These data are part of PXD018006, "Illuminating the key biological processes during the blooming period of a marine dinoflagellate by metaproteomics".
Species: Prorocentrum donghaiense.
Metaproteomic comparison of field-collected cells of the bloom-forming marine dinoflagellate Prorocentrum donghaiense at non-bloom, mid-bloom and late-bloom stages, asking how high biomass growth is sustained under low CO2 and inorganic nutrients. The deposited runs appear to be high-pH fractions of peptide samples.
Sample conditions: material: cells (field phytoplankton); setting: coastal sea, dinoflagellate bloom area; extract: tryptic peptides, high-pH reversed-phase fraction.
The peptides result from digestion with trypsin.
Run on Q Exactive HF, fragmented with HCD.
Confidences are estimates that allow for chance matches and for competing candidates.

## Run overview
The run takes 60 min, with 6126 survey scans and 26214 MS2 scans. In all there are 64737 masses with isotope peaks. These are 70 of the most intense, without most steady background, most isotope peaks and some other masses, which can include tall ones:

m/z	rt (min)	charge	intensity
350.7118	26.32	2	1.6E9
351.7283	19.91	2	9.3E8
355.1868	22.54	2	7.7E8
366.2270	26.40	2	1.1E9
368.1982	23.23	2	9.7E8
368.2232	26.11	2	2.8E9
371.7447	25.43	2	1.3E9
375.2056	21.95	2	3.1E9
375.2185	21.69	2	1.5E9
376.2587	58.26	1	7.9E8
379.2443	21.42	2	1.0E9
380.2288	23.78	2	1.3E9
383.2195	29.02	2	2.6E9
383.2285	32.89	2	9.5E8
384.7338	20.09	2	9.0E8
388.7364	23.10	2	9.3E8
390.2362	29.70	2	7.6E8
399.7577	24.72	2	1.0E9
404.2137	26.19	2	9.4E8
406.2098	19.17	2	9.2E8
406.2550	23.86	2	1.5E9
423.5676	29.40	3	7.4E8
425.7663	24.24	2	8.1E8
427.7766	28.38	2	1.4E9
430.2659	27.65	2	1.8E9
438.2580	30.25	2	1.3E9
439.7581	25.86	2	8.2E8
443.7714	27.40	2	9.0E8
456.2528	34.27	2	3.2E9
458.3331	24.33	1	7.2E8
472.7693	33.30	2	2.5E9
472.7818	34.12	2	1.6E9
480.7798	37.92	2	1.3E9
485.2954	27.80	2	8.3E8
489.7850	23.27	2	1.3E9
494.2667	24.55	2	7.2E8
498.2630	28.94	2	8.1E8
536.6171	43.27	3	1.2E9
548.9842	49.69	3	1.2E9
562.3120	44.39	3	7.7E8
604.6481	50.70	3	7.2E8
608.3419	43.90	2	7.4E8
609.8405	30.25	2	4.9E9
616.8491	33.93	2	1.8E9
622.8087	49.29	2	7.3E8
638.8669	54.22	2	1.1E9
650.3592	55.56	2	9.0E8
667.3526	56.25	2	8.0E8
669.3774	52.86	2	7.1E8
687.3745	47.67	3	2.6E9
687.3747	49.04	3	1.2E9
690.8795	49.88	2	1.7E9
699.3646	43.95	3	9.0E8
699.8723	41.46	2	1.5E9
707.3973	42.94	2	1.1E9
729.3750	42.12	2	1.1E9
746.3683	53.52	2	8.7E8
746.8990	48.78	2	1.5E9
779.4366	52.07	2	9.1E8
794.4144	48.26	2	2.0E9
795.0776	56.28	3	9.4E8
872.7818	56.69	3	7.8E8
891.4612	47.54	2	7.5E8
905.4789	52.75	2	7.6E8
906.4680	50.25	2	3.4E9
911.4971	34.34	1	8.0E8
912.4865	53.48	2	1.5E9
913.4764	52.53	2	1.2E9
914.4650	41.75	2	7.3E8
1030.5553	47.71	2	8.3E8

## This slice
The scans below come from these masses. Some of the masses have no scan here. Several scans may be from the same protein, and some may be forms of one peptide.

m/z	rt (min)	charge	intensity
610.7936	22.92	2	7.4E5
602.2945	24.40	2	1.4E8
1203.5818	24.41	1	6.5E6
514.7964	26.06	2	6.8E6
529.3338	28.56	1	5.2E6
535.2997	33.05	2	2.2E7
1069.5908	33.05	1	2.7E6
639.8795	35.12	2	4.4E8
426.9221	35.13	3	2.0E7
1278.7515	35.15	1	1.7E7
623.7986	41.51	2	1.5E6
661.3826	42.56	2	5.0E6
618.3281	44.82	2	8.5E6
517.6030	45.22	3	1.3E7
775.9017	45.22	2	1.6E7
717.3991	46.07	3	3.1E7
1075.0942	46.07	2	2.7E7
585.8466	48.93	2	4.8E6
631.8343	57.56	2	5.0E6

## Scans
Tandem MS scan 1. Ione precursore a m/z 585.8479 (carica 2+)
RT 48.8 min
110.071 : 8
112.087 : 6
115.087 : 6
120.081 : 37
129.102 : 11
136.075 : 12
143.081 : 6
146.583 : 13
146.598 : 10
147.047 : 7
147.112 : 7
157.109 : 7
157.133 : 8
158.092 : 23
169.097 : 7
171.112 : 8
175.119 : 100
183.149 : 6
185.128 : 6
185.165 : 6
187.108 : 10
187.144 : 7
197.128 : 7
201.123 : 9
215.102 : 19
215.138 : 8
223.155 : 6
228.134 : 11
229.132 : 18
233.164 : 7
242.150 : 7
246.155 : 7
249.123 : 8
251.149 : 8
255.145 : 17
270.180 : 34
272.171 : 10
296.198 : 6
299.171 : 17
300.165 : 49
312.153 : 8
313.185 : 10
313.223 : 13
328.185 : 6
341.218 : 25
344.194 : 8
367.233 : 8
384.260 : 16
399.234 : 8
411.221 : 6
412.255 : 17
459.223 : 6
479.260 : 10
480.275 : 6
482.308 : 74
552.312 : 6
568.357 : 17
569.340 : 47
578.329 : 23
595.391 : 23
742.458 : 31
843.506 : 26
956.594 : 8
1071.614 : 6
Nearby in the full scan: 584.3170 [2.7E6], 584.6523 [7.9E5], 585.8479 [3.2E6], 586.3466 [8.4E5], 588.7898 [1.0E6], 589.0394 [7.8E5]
Matches:
* VDLTFIPLPR (0.99)
From: Beta-galactosidase (PCOR1329_LOCUS37631, A0ABN9TBW8, Prorocentrum cordatum)
Fragment assignments:
110.071 : 8 ?
112.087 : 6 immonium R-NH3
115.087 : 6 ?
120.081 : 37 immonium F
129.102 : 11 ?
136.075 : 12 ?
143.081 : 6 ?
146.583 : 13 ?
146.598 : 10 ?
147.047 : 7 ?
147.112 : 7 ?
157.109 : 7 y1-H2O
157.133 : 8 ?
158.092 : 23 y1-NH3
169.097 : 7 ?
171.112 : 8 ?
175.119 : 100 y1
183.149 : 6 ?
185.128 : 6 ?
185.165 : 6 ?
187.108 : 10 a2
187.144 : 7 internal-LT-CO
197.128 : 7 internal-LT-H2O
201.123 : 9 ?
215.102 : 19 b2
215.138 : 8 internal-LT
223.155 : 6 ?
228.134 : 11 ?
229.132 : 18 ?
233.164 : 7 ?
242.150 : 7 ?
246.155 : 7 ?
249.123 : 8 internal-TF
251.149 : 8 ?
255.145 : 17 y2-NH3
270.180 : 34 ?
272.171 : 10 y2
296.198 : 6 ?
299.171 : 17 ?
300.165 : 49 ?
312.153 : 8 ?
313.185 : 10 ?
313.223 : 13 ?
328.185 : 6 b3
341.218 : 25 ?
344.194 : 8 ?
367.233 : 8 ?
384.260 : 16 ?
399.234 : 8 ?
411.221 : 6 b4-H2O
412.255 : 17 ?
459.223 : 6 ?
479.260 : 10 ?
480.275 : 6 ?
482.308 : 74 y4
552.312 : 6 ?
568.357 : 17 ?
569.340 : 47 ?
578.329 : 23 ?
595.391 : 23 y5
742.458 : 31 y6
843.506 : 26 y7
956.594 : 8 y8
1071.614 : 6 y9

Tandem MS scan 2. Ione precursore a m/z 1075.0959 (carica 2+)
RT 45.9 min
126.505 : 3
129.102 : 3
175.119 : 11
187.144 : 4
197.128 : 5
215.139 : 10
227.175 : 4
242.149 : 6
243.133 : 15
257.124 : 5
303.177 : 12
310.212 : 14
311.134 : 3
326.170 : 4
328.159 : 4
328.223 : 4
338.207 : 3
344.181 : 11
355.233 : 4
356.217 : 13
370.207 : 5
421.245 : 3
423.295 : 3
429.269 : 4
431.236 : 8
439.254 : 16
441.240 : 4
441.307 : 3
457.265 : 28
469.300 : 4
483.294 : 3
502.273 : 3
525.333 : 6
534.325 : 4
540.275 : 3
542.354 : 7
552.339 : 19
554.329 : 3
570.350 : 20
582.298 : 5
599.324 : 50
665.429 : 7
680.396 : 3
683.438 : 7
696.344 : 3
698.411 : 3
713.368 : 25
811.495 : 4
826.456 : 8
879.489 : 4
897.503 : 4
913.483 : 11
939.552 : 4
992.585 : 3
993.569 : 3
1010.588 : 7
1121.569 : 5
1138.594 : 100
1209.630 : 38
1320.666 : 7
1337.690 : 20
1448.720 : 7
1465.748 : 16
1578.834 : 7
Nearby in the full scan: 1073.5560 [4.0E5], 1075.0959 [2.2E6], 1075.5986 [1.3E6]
Matches:
* LTLELLQQAPQSLNPAQQR via the M+1 peak (0.99)
From: Uncharacterized protein (PCOR1329_LOCUS16946, A0ABN9R1Z7, Prorocentrum cordatum)
Fragment assignments:
126.505 : 3 ?
129.102 : 3 ?
175.119 : 11 y1
187.144 : 4 a2
197.128 : 5 b2-H2O
215.139 : 10 b2
227.175 : 4 internal-LL
242.149 : 6 internal-LQ
243.133 : 15 internal-LE
257.124 : 5 internal-QQ
303.177 : 12 y2
310.212 : 14 b3-H2O
311.134 : 3 ?
326.170 : 4 internal-TLE-H2O
328.159 : 4 internal-QQA
328.223 : 4 b3
338.207 : 3 internal-LEL-H2O
344.181 : 11 internal-TLE
355.233 : 4 internal-LLQ
356.217 : 13 internal-LEL
370.207 : 5 internal-LQQ
421.245 : 3 ?
423.295 : 3 ?
429.269 : 4 a4
431.236 : 8 y3
439.254 : 16 b4-H2O
441.240 : 4 ?
441.307 : 3 ?
457.265 : 28 b4
469.300 : 4 internal-LELL
483.294 : 3 internal-LLQQ
502.273 : 3 y4
525.333 : 6 ?
534.325 : 4 ?
540.275 : 3 internal-PQSLN
542.354 : 7 a5
552.339 : 19 b5-H2O
554.329 : 3 ?
570.350 : 20 b5
582.298 : 5 y5-NH3
599.324 : 50 y5
665.429 : 7 b6-H2O
680.396 : 3 ?
683.438 : 7 b6
696.344 : 3 y6-NH3
698.411 : 3 ?
713.368 : 25 y6
811.495 : 4 b7
826.456 : 8 y7
879.489 : 4 ?
897.503 : 4 ?
913.483 : 11 y8
939.552 : 4 b8
992.585 : 3 b9-H2O
993.569 : 3 b9-NH3
1010.588 : 7 b9
1121.569 : 5 y10-NH3
1138.594 : 100 y10
1209.630 : 38 y11
1320.666 : 7 y12-NH3
1337.690 : 20 y12
1448.720 : 7 y13-NH3
1465.748 : 16 y13
1578.834 : 7 y14

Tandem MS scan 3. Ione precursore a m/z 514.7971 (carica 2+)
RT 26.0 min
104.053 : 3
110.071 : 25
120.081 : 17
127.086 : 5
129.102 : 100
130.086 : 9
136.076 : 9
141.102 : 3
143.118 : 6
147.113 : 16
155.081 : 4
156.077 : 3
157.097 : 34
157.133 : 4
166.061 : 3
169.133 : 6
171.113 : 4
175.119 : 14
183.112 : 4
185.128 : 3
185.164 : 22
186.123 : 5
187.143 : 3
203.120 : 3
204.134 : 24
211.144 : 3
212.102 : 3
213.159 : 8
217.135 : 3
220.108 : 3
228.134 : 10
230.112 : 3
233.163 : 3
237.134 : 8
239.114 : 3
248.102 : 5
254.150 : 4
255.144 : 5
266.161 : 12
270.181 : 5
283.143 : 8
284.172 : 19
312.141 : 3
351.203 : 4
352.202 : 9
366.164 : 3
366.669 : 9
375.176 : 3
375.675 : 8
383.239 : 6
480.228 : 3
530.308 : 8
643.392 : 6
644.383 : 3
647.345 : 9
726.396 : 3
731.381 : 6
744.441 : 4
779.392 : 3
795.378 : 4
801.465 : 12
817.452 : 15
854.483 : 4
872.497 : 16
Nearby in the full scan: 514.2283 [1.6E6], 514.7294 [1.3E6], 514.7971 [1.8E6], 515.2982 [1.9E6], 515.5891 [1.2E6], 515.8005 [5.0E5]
Matches:
* GVAGTLFVHK (0.99)
From: Uncharacterized protein (PCOR1329_LOCUS19955, A0ABN9RE82, Prorocentrum cordatum)
Fragment assignments:
104.053 : 3 ?
110.071 : 25 immonium H
120.081 : 17 immonium F
127.086 : 5 ?
129.102 : 100 a2
130.086 : 9 y1-NH3
136.076 : 9 ?
141.102 : 3 ?
143.118 : 6 internal-VA-CO
147.113 : 16 y1
155.081 : 4 ?
156.077 : 3 ?
157.097 : 34 b2
157.133 : 4 ?
166.061 : 3 ?
169.133 : 6 ?
171.113 : 4 internal-VA
175.119 : 14 ?
183.112 : 4 ?
185.128 : 3 ?
185.164 : 22 ?
186.123 : 5 ?
187.143 : 3 ?
203.120 : 3 ?
204.134 : 24 ?
211.144 : 3 ?
212.102 : 3 internal-AGT-H2O
213.159 : 8 ?
217.135 : 3 ?
220.108 : 3 ?
228.134 : 10 b3
230.112 : 3 internal-AGT
233.163 : 3 ?
237.134 : 8 internal-VH
239.114 : 3 ?
248.102 : 5 ?
254.150 : 4 ?
255.144 : 5 ?
266.161 : 12 y2-H2O
270.181 : 5 ?
283.143 : 8 ?
284.172 : 19 y2
312.141 : 3 ?
351.203 : 4 ?
352.202 : 9 ?
366.164 : 3 ?
366.669 : 9 ?
375.176 : 3 ?
375.675 : 8 ?
383.239 : 6 y3
480.228 : 3 ?
530.308 : 8 y4
643.392 : 6 y5
644.383 : 3 ?
647.345 : 9 ?
726.396 : 3 ?
731.381 : 6 ?
744.441 : 4 y6
779.392 : 3 ?
795.378 : 4 ?
801.465 : 12 y7
817.452 : 15 ?
854.483 : 4 y8-H2O
872.497 : 16 y8

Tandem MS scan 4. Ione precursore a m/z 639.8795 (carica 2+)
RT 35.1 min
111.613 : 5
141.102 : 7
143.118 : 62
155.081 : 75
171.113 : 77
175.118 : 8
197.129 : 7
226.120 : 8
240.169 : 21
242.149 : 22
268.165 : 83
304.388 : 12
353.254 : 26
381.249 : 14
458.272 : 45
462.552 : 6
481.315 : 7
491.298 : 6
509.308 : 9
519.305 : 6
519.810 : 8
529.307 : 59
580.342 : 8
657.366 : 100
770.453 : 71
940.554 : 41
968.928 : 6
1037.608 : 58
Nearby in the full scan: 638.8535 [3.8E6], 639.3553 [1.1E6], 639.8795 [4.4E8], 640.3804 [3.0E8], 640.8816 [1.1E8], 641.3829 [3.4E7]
Matches:
* GLAPGLIQAPVSR (0.99)
From: Mitochondrial carrier protein (PCOR1329_LOCUS81173, A0ABN9Y2V0, Prorocentrum cordatum)
Fragment assignments:
111.613 : 5 ?
141.102 : 7 ?
143.118 : 62 a2
155.081 : 75 internal-PG
171.113 : 77 b2
175.118 : 8 y1
197.129 : 7 internal-PV
226.120 : 8 internal-APG
240.169 : 21 ?
242.149 : 22 b3
268.165 : 83 internal-PGL
304.388 : 12 ?
353.254 : 26 ?
381.249 : 14 internal-PGLI
458.272 : 45 y4
462.552 : 6 ?
481.315 : 7 a6
491.298 : 6 b6-H2O
509.308 : 9 b6
519.305 : 6 y10^2
519.810 : 8 y10^2 M+1
529.307 : 59 y5
580.342 : 8 internal-PGLIQA
657.366 : 100 y6
770.453 : 71 y7
940.554 : 41 y9
968.928 : 6 ?
1037.608 : 58 y10

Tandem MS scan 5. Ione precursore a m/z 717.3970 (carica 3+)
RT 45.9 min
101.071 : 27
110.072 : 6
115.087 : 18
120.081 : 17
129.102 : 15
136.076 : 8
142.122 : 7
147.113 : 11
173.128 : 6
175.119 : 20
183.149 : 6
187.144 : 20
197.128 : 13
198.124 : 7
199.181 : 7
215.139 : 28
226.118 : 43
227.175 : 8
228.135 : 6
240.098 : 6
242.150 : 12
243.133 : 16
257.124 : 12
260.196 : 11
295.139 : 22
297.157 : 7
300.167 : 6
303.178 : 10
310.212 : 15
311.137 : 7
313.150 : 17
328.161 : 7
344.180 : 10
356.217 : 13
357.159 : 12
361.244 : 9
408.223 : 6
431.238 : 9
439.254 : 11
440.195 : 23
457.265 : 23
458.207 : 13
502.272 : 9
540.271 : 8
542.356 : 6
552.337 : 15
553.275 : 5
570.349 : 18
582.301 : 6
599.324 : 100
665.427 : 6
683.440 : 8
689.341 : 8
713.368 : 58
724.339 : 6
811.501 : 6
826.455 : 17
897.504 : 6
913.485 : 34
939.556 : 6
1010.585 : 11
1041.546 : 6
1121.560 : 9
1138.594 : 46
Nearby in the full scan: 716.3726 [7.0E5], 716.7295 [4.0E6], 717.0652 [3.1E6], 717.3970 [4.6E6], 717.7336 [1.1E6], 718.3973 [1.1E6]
Matches:
* LTLELLQQAPQSLNPAQQR via the M+2 peak (0.99)
From: Uncharacterized protein (PCOR1329_LOCUS16946, A0ABN9R1Z7, Prorocentrum cordatum)
Fragment assignments:
101.071 : 27 immonium Q
110.072 : 6 ?
115.087 : 18 ?
120.081 : 17 ?
129.102 : 15 ?
136.076 : 8 ?
142.122 : 7 ?
147.113 : 11 ?
173.128 : 6 ?
175.119 : 20 y1
183.149 : 6 ?
187.144 : 20 a2
197.128 : 13 b2-H2O
198.124 : 7 internal-PQ-CO
199.181 : 7 internal-LL-CO
215.139 : 28 b2
226.118 : 43 internal-PQ
227.175 : 8 internal-LL
228.135 : 6 internal-LN
240.098 : 6 ?
242.150 : 12 internal-LQ
243.133 : 16 internal-LE
257.124 : 12 internal-QQ
260.196 : 11 ?
295.139 : 22 internal-PQS-H2O
297.157 : 7 internal-QAP
300.167 : 6 y5^2
303.178 : 10 y2
310.212 : 15 b3-H2O
311.137 : 7 ?
313.150 : 17 internal-PQS
328.161 : 7 internal-QQA
344.180 : 10 internal-TLE
356.217 : 13 internal-LEL
357.159 : 12 ?
361.244 : 9 ?
408.223 : 6 ?
431.238 : 9 y3
439.254 : 11 b4-H2O
440.195 : 23 ?
457.265 : 23 b4
458.207 : 13 ?
502.272 : 9 y4
540.271 : 8 ?
542.356 : 6 a5
552.337 : 15 b5-H2O
553.275 : 5 ?
570.349 : 18 b5
582.301 : 6 y5-NH3
599.324 : 100 y5
665.427 : 6 b6-H2O
683.440 : 8 b6
689.341 : 8 ?
713.368 : 58 y6
724.339 : 6 ?
811.501 : 6 b7
826.455 : 17 y7
897.504 : 6 ?
913.485 : 34 y8
939.556 : 6 b8
1010.585 : 11 b9
1041.546 : 6 y9
1121.560 : 9 y10-NH3
1138.594 : 46 y10

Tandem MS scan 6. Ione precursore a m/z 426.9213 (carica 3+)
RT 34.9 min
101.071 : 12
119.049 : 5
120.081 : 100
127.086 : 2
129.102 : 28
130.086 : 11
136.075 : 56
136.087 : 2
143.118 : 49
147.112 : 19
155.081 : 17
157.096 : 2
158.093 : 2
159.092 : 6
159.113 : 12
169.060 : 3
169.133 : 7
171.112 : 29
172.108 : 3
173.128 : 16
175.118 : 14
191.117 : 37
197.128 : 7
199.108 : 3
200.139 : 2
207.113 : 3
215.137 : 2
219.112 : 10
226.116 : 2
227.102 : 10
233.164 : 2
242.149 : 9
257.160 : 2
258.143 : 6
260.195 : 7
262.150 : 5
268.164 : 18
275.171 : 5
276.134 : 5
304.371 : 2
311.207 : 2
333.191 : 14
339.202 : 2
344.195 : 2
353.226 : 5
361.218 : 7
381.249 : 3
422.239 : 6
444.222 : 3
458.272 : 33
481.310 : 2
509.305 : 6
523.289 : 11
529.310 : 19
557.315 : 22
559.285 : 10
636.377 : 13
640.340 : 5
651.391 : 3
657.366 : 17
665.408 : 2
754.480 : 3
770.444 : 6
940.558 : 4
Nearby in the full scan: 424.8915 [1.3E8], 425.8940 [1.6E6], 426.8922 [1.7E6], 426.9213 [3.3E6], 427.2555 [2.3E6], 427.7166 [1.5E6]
The same neutral mass as scan 4, at another charge and at about the same time. Recurring here: scan 4's b3, b6, y1, y4, y5, y6, y7 and y9.
Matches:
* GLAPGLIQAPVSR (0.99)
From: Mitochondrial carrier protein (PCOR1329_LOCUS81173, A0ABN9Y2V0, Prorocentrum cordatum)
Fragment assignments:
101.071 : 12 immonium Q
119.049 : 5 ?
120.081 : 100 ?
127.086 : 2 ?
129.102 : 28 ?
130.086 : 11 ?
136.075 : 56 ?
136.087 : 2 ?
143.118 : 49 a2
147.112 : 19 ?
155.081 : 17 ?
157.096 : 2 ?
158.093 : 2 y1-NH3
159.092 : 6 ?
159.113 : 12 ?
169.060 : 3 ?
169.133 : 7 ?
171.112 : 29 b2
172.108 : 3 y3-H2O^2
173.128 : 16 ?
175.118 : 14 y1
191.117 : 37 ?
197.128 : 7 ?
199.108 : 3 ?
200.139 : 2 ?
207.113 : 3 ?
215.137 : 2 ?
219.112 : 10 ?
226.116 : 2 internal-APG
227.102 : 10 ?
233.164 : 2 ?
242.149 : 9 b3
257.160 : 2 ?
258.143 : 6 ?
260.195 : 7 ?
262.150 : 5 y2
268.164 : 18 internal-PGL
275.171 : 5 ?
276.134 : 5 ?
304.371 : 2 ?
311.207 : 2 a4
333.191 : 14 ?
339.202 : 2 b4
344.195 : 2 y3-NH3
353.226 : 5 ?
361.218 : 7 y3
381.249 : 3 internal-PGLI
422.239 : 6 ?
444.222 : 3 ?
458.272 : 33 y4
481.310 : 2 a6
509.305 : 6 b6
523.289 : 11 ?
529.310 : 19 y5
557.315 : 22 ?
559.285 : 10 ?
636.377 : 13 ?
640.340 : 5 y6-NH3
651.391 : 3 ?
657.366 : 17 y6
665.408 : 2 ?
754.480 : 3 ?
770.444 : 6 y7
940.558 : 4 y9

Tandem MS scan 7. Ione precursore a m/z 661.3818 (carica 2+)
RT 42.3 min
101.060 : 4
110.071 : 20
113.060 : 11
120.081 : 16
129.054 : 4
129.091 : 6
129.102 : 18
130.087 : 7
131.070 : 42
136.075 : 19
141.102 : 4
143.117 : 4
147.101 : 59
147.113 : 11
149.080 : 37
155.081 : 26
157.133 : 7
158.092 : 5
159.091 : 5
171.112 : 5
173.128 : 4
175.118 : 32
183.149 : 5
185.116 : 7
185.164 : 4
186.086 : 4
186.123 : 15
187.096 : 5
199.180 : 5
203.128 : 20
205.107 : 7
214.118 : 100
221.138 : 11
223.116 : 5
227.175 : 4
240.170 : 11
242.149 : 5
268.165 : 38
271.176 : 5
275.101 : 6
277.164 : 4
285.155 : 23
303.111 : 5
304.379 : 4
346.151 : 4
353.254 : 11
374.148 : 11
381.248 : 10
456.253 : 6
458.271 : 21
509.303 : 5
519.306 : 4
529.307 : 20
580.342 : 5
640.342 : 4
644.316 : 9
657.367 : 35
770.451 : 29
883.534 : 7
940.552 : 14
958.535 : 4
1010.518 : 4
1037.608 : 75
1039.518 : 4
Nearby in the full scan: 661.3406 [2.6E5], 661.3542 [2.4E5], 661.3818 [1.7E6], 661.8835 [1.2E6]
Relative to scan 4, this peptide measures about 43.00 Da heavier. Recurring here: that scan's y1, y4, y5, y6, y7, y9, y10 and y10^2. Moved by the same mass: that scan's b2 to 214.118, b3 to 285.155.
Matches:
* (carb)-GLAPGLIQAPVSR (0.80)
* other (0.20)
From: Mitochondrial carrier protein (PCOR1329_LOCUS81173, A0ABN9Y2V0, Prorocentrum cordatum), if the peptide is right
Fragment assignments:
101.060 : 4 ?
110.071 : 20 ?
113.060 : 11 ?
120.081 : 16 ?
129.054 : 4 ?
129.091 : 6 ?
129.102 : 18 ?
130.087 : 7 ?
131.070 : 42 ?
136.075 : 19 ?
141.102 : 4 ?
143.117 : 4 internal-GL-CO
147.101 : 59 ?
147.113 : 11 ?
149.080 : 37 ?
155.081 : 26 internal-PG
157.133 : 7 ?
158.092 : 5 y1-NH3
159.091 : 5 ?
171.112 : 5 internal-GL
173.128 : 4 ?
175.118 : 32 y1
183.149 : 5 ?
185.116 : 7 ?
185.164 : 4 ?
186.086 : 4 ?
186.123 : 15 a2
187.096 : 5 ?
199.180 : 5 internal-LI-CO
203.128 : 20 ?
205.107 : 7 ?
214.118 : 100 b2
221.138 : 11 ?
223.116 : 5 ?
227.175 : 4 internal-LI
240.170 : 11 ?
242.149 : 5 internal-IQ
268.165 : 38 internal-PGL
271.176 : 5 ?
275.101 : 6 ?
277.164 : 4 ?
285.155 : 23 b3
303.111 : 5 ?
304.379 : 4 ?
346.151 : 4 ?
353.254 : 11 ?
374.148 : 11 ?
381.248 : 10 internal-PGLI
456.253 : 6 ?
458.271 : 21 y4
509.303 : 5 internal-PGLIQ
519.306 : 4 y10^2
529.307 : 20 y5
580.342 : 5 internal-PGLIQA
640.342 : 4 y6-NH3
644.316 : 9 ?
657.367 : 35 y6
770.451 : 29 y7
883.534 : 7 y8
940.552 : 14 y9
958.535 : 4 ?
1010.518 : 4 ?
1037.608 : 75 y10
1039.518 : 4 ?

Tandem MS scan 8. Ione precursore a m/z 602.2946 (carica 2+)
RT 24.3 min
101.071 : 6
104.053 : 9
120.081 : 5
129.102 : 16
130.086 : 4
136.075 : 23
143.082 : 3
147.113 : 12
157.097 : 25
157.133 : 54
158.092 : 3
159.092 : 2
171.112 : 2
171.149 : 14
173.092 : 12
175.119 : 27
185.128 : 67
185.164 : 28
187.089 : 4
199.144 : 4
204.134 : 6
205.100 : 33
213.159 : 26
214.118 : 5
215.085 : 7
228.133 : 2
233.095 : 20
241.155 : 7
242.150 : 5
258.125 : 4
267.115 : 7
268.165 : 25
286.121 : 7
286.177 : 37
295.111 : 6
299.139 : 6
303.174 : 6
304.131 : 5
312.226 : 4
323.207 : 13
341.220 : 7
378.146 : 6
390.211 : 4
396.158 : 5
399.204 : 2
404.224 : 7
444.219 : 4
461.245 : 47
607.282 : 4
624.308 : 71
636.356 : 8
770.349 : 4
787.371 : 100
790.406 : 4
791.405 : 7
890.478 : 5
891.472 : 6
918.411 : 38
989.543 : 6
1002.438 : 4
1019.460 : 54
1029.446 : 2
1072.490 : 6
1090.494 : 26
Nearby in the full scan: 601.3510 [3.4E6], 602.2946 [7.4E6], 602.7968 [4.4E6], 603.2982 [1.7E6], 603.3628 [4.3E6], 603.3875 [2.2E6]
Matches:
* IATMYYGTQR (0.99)
From: Uncharacterized protein (PCOR1329_LOCUS77282, A0ABN9XJ76, Prorocentrum cordatum)
Fragment assignments:
101.071 : 6 immonium Q
104.053 : 9 immonium M
120.081 : 5 ?
129.102 : 16 ?
130.086 : 4 ?
136.075 : 23 immonium Y
143.082 : 3 ?
147.113 : 12 ?
157.097 : 25 ?
157.133 : 54 a2
158.092 : 3 y1-NH3
159.092 : 2 ?
171.112 : 2 ?
171.149 : 14 ?
173.092 : 12 internal-AT
175.119 : 27 y1
185.128 : 67 b2
185.164 : 28 ?
187.089 : 4 ?
199.144 : 4 ?
204.134 : 6 ?
205.100 : 33 internal-TM-CO
213.159 : 26 ?
214.118 : 5 ?
215.085 : 7 internal-TM-H2O
228.133 : 2 ?
233.095 : 20 internal-TM
241.155 : 7 ?
242.150 : 5 ?
258.125 : 4 ?
267.115 : 7 internal-MY-CO
268.165 : 25 b3-H2O
286.121 : 7 internal-ATM-H2O
286.177 : 37 b3
295.111 : 6 internal-MY
299.139 : 6 ?
303.174 : 6 y2
304.131 : 5 internal-ATM
312.226 : 4 ?
323.207 : 13 ?
341.220 : 7 ?
378.146 : 6 internal-TMY-H2O
390.211 : 4 ?
396.158 : 5 internal-TMY
399.204 : 2 b4-H2O
404.224 : 7 y3
444.219 : 4 y4-NH3
461.245 : 47 y4
607.282 : 4 y5-NH3
624.308 : 71 y5
636.356 : 8 ?
770.349 : 4 y6-NH3
787.371 : 100 y6
790.406 : 4 ?
791.405 : 7 ?
890.478 : 5 ?
891.472 : 6 ?
918.411 : 38 y7
989.543 : 6 ?
1002.438 : 4 y8-NH3
1019.460 : 54 y8
1029.446 : 2 ?
1072.490 : 6 y9-H2O
1090.494 : 26 y9

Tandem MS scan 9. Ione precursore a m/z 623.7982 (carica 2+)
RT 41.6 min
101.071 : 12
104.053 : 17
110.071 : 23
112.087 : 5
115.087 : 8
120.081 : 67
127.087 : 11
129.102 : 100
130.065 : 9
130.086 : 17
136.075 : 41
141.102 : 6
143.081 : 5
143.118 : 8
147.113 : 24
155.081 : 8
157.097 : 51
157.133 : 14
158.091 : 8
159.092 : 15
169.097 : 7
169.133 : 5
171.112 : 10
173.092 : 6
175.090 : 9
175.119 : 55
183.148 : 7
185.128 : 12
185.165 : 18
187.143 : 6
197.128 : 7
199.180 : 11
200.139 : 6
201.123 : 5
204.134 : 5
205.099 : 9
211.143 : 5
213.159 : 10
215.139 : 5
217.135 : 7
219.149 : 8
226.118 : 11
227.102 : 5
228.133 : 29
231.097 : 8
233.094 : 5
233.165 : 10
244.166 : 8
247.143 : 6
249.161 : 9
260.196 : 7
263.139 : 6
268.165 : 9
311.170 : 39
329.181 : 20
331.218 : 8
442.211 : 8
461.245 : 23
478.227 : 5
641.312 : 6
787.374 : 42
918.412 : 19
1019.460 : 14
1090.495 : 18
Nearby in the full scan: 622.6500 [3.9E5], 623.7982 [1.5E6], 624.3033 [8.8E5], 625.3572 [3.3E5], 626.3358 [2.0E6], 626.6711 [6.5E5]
Compared with scan 8, this peptide measures about 43.01 Da heavier. The peaks in common include that scan's y1, y4, y6, y7, y8 and y9. Shifted by that mass: that scan's b2 to 228.133, b3 to 329.181.
Matches:
* (carb)-IATMYYGTQR (0.90)
From: Uncharacterized protein (PCOR1329_LOCUS77282, A0ABN9XJ76, Prorocentrum cordatum)
Fragment assignments:
101.071 : 12 immonium Q
104.053 : 17 immonium M
110.071 : 23 ?
112.087 : 5 immonium R-NH3
115.087 : 8 ?
120.081 : 67 ?
127.087 : 11 ?
129.102 : 100 a1
130.065 : 9 ?
130.086 : 17 ?
136.075 : 41 immonium Y
141.102 : 6 ?
143.081 : 5 ?
143.118 : 8 ?
147.113 : 24 ?
155.081 : 8 internal-AT-H2O
157.097 : 51 b1
157.133 : 14 ?
158.091 : 8 y1-NH3
159.092 : 15 ?
169.097 : 7 ?
169.133 : 5 ?
171.112 : 10 ?
173.092 : 6 internal-AT
175.090 : 9 ?
175.119 : 55 y1
183.148 : 7 ?
185.128 : 12 ?
185.165 : 18 ?
187.143 : 6 ?
197.128 : 7 ?
199.180 : 11 ?
200.139 : 6 a2
201.123 : 5 ?
204.134 : 5 ?
205.099 : 9 internal-TM-CO
211.143 : 5 ?
213.159 : 10 ?
215.139 : 5 ?
217.135 : 7 ?
219.149 : 8 ?
226.118 : 11 ?
227.102 : 5 ?
228.133 : 29 b2
231.097 : 8 ?
233.094 : 5 internal-TM
233.165 : 10 ?
244.166 : 8 ?
247.143 : 6 ?
249.161 : 9 ?
260.196 : 7 ?
263.139 : 6 ?
268.165 : 9 ?
311.170 : 39 b3-H2O
329.181 : 20 b3
331.218 : 8 ?
442.211 : 8 b4-H2O
461.245 : 23 y4
478.227 : 5 ?
641.312 : 6 ?
787.374 : 42 y6
918.412 : 19 y7
1019.460 : 14 y8
1090.495 : 18 y9

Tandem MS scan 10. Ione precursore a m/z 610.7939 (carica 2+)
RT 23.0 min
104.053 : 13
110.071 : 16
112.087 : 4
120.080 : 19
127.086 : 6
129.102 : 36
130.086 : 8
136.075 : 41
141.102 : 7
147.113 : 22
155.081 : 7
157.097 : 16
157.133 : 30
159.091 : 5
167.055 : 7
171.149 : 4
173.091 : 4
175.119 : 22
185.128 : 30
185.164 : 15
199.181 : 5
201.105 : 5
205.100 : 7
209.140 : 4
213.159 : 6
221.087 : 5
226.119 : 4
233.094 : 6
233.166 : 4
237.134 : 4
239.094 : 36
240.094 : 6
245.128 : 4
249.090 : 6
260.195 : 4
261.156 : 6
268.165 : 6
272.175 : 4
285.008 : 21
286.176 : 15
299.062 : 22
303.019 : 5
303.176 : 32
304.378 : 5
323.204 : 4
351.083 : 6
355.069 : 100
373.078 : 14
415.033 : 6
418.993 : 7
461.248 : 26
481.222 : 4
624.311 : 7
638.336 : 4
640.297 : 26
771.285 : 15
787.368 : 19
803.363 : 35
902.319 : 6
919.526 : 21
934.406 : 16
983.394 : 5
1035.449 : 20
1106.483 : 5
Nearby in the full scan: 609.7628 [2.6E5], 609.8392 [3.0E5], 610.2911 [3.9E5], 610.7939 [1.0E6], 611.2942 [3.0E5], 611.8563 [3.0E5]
Matches:
* IATM(ox)YYGTQR via the M+1 peak (0.99)
From: Uncharacterized protein (PCOR1329_LOCUS77282, A0ABN9XJ76, Prorocentrum cordatum)
Fragment assignments:
104.053 : 13 immonium M
110.071 : 16 ?
112.087 : 4 immonium R-NH3
120.080 : 19 ?
127.086 : 6 ?
129.102 : 36 ?
130.086 : 8 ?
136.075 : 41 immonium Y
141.102 : 7 ?
147.113 : 22 ?
155.081 : 7 ?
157.097 : 16 ?
157.133 : 30 a2
159.091 : 5 ?
167.055 : 7 ?
171.149 : 4 ?
173.091 : 4 ?
175.119 : 22 y1
185.128 : 30 b2
185.164 : 15 ?
199.181 : 5 ?
201.105 : 5 ?
205.100 : 7 ?
209.140 : 4 ?
213.159 : 6 ?
221.087 : 5 ?
226.119 : 4 ?
233.094 : 6 ?
233.166 : 4 ?
237.134 : 4 ?
239.094 : 36 ?
240.094 : 6 ?
245.128 : 4 ?
249.090 : 6 ?
260.195 : 4 ?
261.156 : 6 ?
268.165 : 6 b3-H2O
272.175 : 4 ?
285.008 : 21 ?
286.176 : 15 b3
299.062 : 22 ?
303.019 : 5 ?
303.176 : 32 y2
304.378 : 5 ?
323.204 : 4 ?
351.083 : 6 ?
355.069 : 100 ?
373.078 : 14 ?
415.033 : 6 ?
418.993 : 7 ?
461.248 : 26 y4
481.222 : 4 ?
624.311 : 7 y5
638.336 : 4 ?
640.297 : 26 ?
771.285 : 15 ?
787.368 : 19 y6
803.363 : 35 ?
902.319 : 6 ?
919.526 : 21 ?
934.406 : 16 y7
983.394 : 5 ?
1035.449 : 20 y8
1106.483 : 5 y9

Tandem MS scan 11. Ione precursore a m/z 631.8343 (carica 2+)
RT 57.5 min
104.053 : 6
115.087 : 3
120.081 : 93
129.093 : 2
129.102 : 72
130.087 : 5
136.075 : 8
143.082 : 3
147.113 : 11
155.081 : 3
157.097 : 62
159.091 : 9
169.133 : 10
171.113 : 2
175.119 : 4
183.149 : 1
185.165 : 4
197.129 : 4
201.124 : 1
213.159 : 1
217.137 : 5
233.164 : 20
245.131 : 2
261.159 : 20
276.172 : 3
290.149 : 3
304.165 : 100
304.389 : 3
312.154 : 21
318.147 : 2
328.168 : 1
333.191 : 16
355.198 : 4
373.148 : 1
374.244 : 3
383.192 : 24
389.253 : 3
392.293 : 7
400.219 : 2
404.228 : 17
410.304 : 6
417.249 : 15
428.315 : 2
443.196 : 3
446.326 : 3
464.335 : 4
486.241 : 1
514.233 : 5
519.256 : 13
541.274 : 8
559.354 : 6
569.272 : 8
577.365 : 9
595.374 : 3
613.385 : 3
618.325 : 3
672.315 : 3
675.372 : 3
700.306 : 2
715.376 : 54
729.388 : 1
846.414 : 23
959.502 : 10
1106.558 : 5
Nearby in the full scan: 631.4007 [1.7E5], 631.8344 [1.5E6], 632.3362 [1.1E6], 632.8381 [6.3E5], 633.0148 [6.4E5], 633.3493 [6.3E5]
Matches:
* (carb)-IFLMPVDAWK (0.90)
From: Mitochondrial carrier protein (PCOR1329_LOCUS81173, A0ABN9Y2V0, Prorocentrum cordatum)
Fragment assignments:
104.053 : 6 immonium M
115.087 : 3 ?
120.081 : 93 immonium F
129.093 : 2 ?
129.102 : 72 a1
130.087 : 5 y1-NH3
136.075 : 8 ?
143.082 : 3 ?
147.113 : 11 y1
155.081 : 3 ?
157.097 : 62 b1
159.091 : 9 immonium W
169.133 : 10 internal-PV-CO
171.113 : 2 ?
175.119 : 4 ?
183.149 : 1 ?
185.165 : 4 ?
197.129 : 4 internal-PV
201.124 : 1 ?
213.159 : 1 ?
217.137 : 5 internal-LM-CO
233.164 : 20 internal-FL-CO
245.131 : 2 internal-LM
261.159 : 20 internal-FL
276.172 : 3 a2
290.149 : 3 ?
304.165 : 100 b2
304.389 : 3 ?
312.154 : 21 internal-PVD
318.147 : 2 ?
328.168 : 1 internal-MPV
333.191 : 16 y2
355.198 : 4 ?
373.148 : 1 internal-DAW
374.244 : 3 ?
383.192 : 24 internal-PVDA
389.253 : 3 a3
392.293 : 7 ?
400.219 : 2 ?
404.228 : 17 y3
410.304 : 6 ?
417.249 : 15 b3
428.315 : 2 ?
443.196 : 3 internal-MPVD
446.326 : 3 ?
464.335 : 4 ?
486.241 : 1 ?
514.233 : 5 ?
519.256 : 13 y4
541.274 : 8 ?
559.354 : 6 ?
569.272 : 8 internal-PVDAW
577.365 : 9 ?
595.374 : 3 ?
613.385 : 3 ?
618.325 : 3 y5
672.315 : 3 ?
675.372 : 3 ?
700.306 : 2 ?
715.376 : 54 y6
729.388 : 1 ?
846.414 : 23 y7
959.502 : 10 y8
1106.558 : 5 y9

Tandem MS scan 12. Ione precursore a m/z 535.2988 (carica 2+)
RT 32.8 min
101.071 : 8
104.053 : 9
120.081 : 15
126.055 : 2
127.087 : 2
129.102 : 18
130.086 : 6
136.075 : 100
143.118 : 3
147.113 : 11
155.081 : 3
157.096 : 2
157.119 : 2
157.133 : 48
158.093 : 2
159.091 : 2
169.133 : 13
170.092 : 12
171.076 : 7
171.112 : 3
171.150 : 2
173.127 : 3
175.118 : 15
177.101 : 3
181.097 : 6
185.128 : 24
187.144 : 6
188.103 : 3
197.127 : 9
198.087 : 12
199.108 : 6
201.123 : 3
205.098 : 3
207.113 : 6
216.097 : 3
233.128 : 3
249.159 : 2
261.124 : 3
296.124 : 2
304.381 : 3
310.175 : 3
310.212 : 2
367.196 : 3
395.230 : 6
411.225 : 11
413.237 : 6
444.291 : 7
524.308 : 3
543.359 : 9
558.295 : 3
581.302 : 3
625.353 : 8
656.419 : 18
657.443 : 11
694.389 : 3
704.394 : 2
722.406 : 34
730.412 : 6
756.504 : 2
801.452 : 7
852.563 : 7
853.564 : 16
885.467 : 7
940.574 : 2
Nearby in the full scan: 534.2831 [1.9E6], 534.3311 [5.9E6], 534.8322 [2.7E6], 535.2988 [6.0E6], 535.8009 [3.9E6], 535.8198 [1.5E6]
Matches:
* ALYPTITYK (0.99)
From: Uncharacterized protein (PCOR1329_LOCUS1782, A0ABN9PCF7, Prorocentrum cordatum)
Fragment assignments:
101.071 : 8 ?
104.053 : 9 ?
120.081 : 15 ?
126.055 : 2 ?
127.087 : 2 ?
129.102 : 18 y1-H2O
130.086 : 6 y1-NH3
136.075 : 100 immonium Y
143.118 : 3 ?
147.113 : 11 y1
155.081 : 3 ?
157.096 : 2 ?
157.119 : 2 ?
157.133 : 48 a2
158.093 : 2 ?
159.091 : 2 ?
169.133 : 13 ?
170.092 : 12 ?
171.076 : 7 ?
171.112 : 3 internal-PT-CO
171.150 : 2 ?
173.127 : 3 ?
175.118 : 15 ?
177.101 : 3 ?
181.097 : 6 internal-PT-H2O
185.128 : 24 b2
187.144 : 6 ?
188.103 : 3 ?
197.127 : 9 ?
198.087 : 12 ?
199.108 : 6 internal-PT
201.123 : 3 ?
205.098 : 3 ?
207.113 : 6 ?
216.097 : 3 ?
233.128 : 3 internal-YP-CO
249.159 : 2 ?
261.124 : 3 internal-YP
296.124 : 2 ?
304.381 : 3 ?
310.175 : 3 y2
310.212 : 2 ?
367.196 : 3 ?
395.230 : 6 ?
411.225 : 11 y3
413.237 : 6 internal-PTIT
444.291 : 7 ?
524.308 : 3 y4
543.359 : 9 ?
558.295 : 3 ?
581.302 : 3 ?
625.353 : 8 y5
656.419 : 18 ?
657.443 : 11 ?
694.389 : 3 ?
704.394 : 2 y6-H2O
722.406 : 34 y6
730.412 : 6 ?
756.504 : 2 ?
801.452 : 7 ?
852.563 : 7 ?
853.564 : 16 ?
885.467 : 7 y7
940.574 : 2 ?

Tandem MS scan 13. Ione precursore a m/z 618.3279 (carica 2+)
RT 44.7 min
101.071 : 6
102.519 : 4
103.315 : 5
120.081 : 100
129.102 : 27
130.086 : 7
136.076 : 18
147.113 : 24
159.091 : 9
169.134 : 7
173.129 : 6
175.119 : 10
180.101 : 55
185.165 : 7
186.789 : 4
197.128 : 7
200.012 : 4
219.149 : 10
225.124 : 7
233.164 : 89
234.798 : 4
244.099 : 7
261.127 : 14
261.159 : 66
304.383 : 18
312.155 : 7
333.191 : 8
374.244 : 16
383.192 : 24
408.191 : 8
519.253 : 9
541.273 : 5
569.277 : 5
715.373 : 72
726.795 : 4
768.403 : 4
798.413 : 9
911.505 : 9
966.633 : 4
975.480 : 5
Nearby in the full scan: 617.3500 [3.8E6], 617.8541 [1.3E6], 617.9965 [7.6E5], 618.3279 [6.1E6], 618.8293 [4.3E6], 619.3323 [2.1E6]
Relative to scan 11, the neutral mass is about 27.01 Da lighter. Recurring here: that scan's y1, y2, y4 and y6.
Matches:
* IFLM(ox)PVDAWK (0.90)
From: Mitochondrial carrier protein (PCOR1329_LOCUS81173, A0ABN9Y2V0, Prorocentrum cordatum)
Fragment assignments:
101.071 : 6 ?
102.519 : 4 ?
103.315 : 5 ?
120.081 : 100 immonium F
129.102 : 27 y1-H2O
130.086 : 7 y1-NH3
136.076 : 18 ?
147.113 : 24 y1
159.091 : 9 immonium W
169.134 : 7 internal-PV-CO
173.129 : 6 ?
175.119 : 10 ?
180.101 : 55 ?
185.165 : 7 ?
186.789 : 4 ?
197.128 : 7 internal-PV
200.012 : 4 ?
219.149 : 10 ?
225.124 : 7 ?
233.164 : 89 a2
234.798 : 4 ?
244.099 : 7 ?
261.127 : 14 internal-LM(ox)
261.159 : 66 b2
304.383 : 18 ?
312.155 : 7 internal-PVD
333.191 : 8 y2
374.244 : 16 b3
383.192 : 24 internal-PVDA
408.191 : 8 internal-FLM(ox)
519.253 : 9 y4
541.273 : 5 ?
569.277 : 5 ?
715.373 : 72 y6
726.795 : 4 ?
768.403 : 4 ?
798.413 : 9 y7-CH4SO
911.505 : 9 ?
966.633 : 4 ?
975.480 : 5 y8

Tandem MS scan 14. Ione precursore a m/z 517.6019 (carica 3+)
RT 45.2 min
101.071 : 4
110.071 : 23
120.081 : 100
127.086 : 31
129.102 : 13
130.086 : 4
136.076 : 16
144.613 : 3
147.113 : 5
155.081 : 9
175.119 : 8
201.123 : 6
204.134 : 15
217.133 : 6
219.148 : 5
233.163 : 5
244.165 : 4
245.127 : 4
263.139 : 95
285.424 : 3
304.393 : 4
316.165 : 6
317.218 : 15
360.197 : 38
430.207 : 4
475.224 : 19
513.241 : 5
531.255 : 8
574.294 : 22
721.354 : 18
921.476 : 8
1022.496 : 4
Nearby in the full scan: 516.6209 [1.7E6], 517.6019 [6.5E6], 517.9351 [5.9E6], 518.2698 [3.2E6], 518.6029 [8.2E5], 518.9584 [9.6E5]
Matches:
* PFANTVSLFVDGQR (0.99)
From: Uncharacterized protein (PCOR1329_LOCUS1782, A0ABN9PCF7, Prorocentrum cordatum)
Fragment assignments:
101.071 : 4 immonium Q
110.071 : 23 ?
120.081 : 100 immonium F
127.086 : 31 ?
129.102 : 13 ?
130.086 : 4 ?
136.076 : 16 ?
144.613 : 3 ?
147.113 : 5 ?
155.081 : 9 ?
175.119 : 8 y1
201.123 : 6 internal-TV
204.134 : 15 ?
217.133 : 6 a2
219.148 : 5 ?
233.163 : 5 ?
244.165 : 4 ?
245.127 : 4 b2
263.139 : 95 ?
285.424 : 3 ?
304.393 : 4 ?
316.165 : 6 b3
317.218 : 15 ?
360.197 : 38 y3
430.207 : 4 b4
475.224 : 19 y4
513.241 : 5 b5-H2O
531.255 : 8 b5
574.294 : 22 y5
721.354 : 18 y6
921.476 : 8 y8
1022.496 : 4 ?

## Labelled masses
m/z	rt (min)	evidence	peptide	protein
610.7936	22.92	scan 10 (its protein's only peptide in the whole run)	IATM(ox)YYGTQR via the M+1 peak	Uncharacterized protein (A0ABN9XJ76) (rests on one peptide)
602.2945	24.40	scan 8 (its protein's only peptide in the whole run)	IATMYYGTQR	Uncharacterized protein (A0ABN9XJ76) (rests on one peptide)
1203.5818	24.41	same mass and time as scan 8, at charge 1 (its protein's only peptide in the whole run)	IATMYYGTQR	Uncharacterized protein (A0ABN9XJ76) (rests on one peptide)
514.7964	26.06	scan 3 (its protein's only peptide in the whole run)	GVAGTLFVHK	Uncharacterized protein (A0ABN9RE82) (rests on one peptide)
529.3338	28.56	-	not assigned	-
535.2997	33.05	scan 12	ALYPTITYK	Uncharacterized protein (A0ABN9PCF7)
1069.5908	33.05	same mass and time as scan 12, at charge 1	ALYPTITYK	Uncharacterized protein (A0ABN9PCF7)
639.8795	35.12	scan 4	GLAPGLIQAPVSR	Mitochondrial carrier protein (A0ABN9Y2V0)
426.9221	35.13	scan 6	GLAPGLIQAPVSR	Mitochondrial carrier protein (A0ABN9Y2V0)
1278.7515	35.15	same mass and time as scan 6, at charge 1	GLAPGLIQAPVSR	Mitochondrial carrier protein (A0ABN9Y2V0)
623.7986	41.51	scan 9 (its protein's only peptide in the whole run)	(carb)-IATMYYGTQR	Uncharacterized protein (A0ABN9XJ76) (rests on one peptide)
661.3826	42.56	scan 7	(carb)-GLAPGLIQAPVSR (uncertain)	Mitochondrial carrier protein (A0ABN9Y2V0), if the peptide is right
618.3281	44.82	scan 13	IFLM(ox)PVDAWK	Mitochondrial carrier protein (A0ABN9Y2V0)
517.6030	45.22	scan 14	PFANTVSLFVDGQR	Uncharacterized protein (A0ABN9PCF7)
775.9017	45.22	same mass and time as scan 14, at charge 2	PFANTVSLFVDGQR	Uncharacterized protein (A0ABN9PCF7)
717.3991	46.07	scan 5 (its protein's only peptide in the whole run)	LTLELLQQAPQSLNPAQQR via the M+2 peak	Uncharacterized protein (A0ABN9R1Z7) (rests on one peptide)
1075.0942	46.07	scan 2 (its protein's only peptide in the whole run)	LTLELLQQAPQSLNPAQQR via the M+1 peak	Uncharacterized protein (A0ABN9R1Z7) (rests on one peptide)
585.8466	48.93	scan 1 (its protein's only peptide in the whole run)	VDLTFIPLPR	Beta-galactosidase (A0ABN9TBW8) (rests on one peptide)
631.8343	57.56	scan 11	(carb)-IFLMPVDAWK	Mitochondrial carrier protein (A0ABN9Y2V0)

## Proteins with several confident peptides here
- Scans 4, 6, 11 and 13: 2 peptides of Mitochondrial carrier protein (PCOR1329_LOCUS81173, A0ABN9Y2V0, Prorocentrum cordatum). These scans cover residues 77-89 and 126-135 of its 284 residues. Scan 7 may belong here too.
- Scans 12 and 14: 2 peptides of Uncharacterized protein (PCOR1329_LOCUS1782, A0ABN9PCF7, Prorocentrum cordatum). These scans cover residues 550-563 and 578-586 of its 594 residues.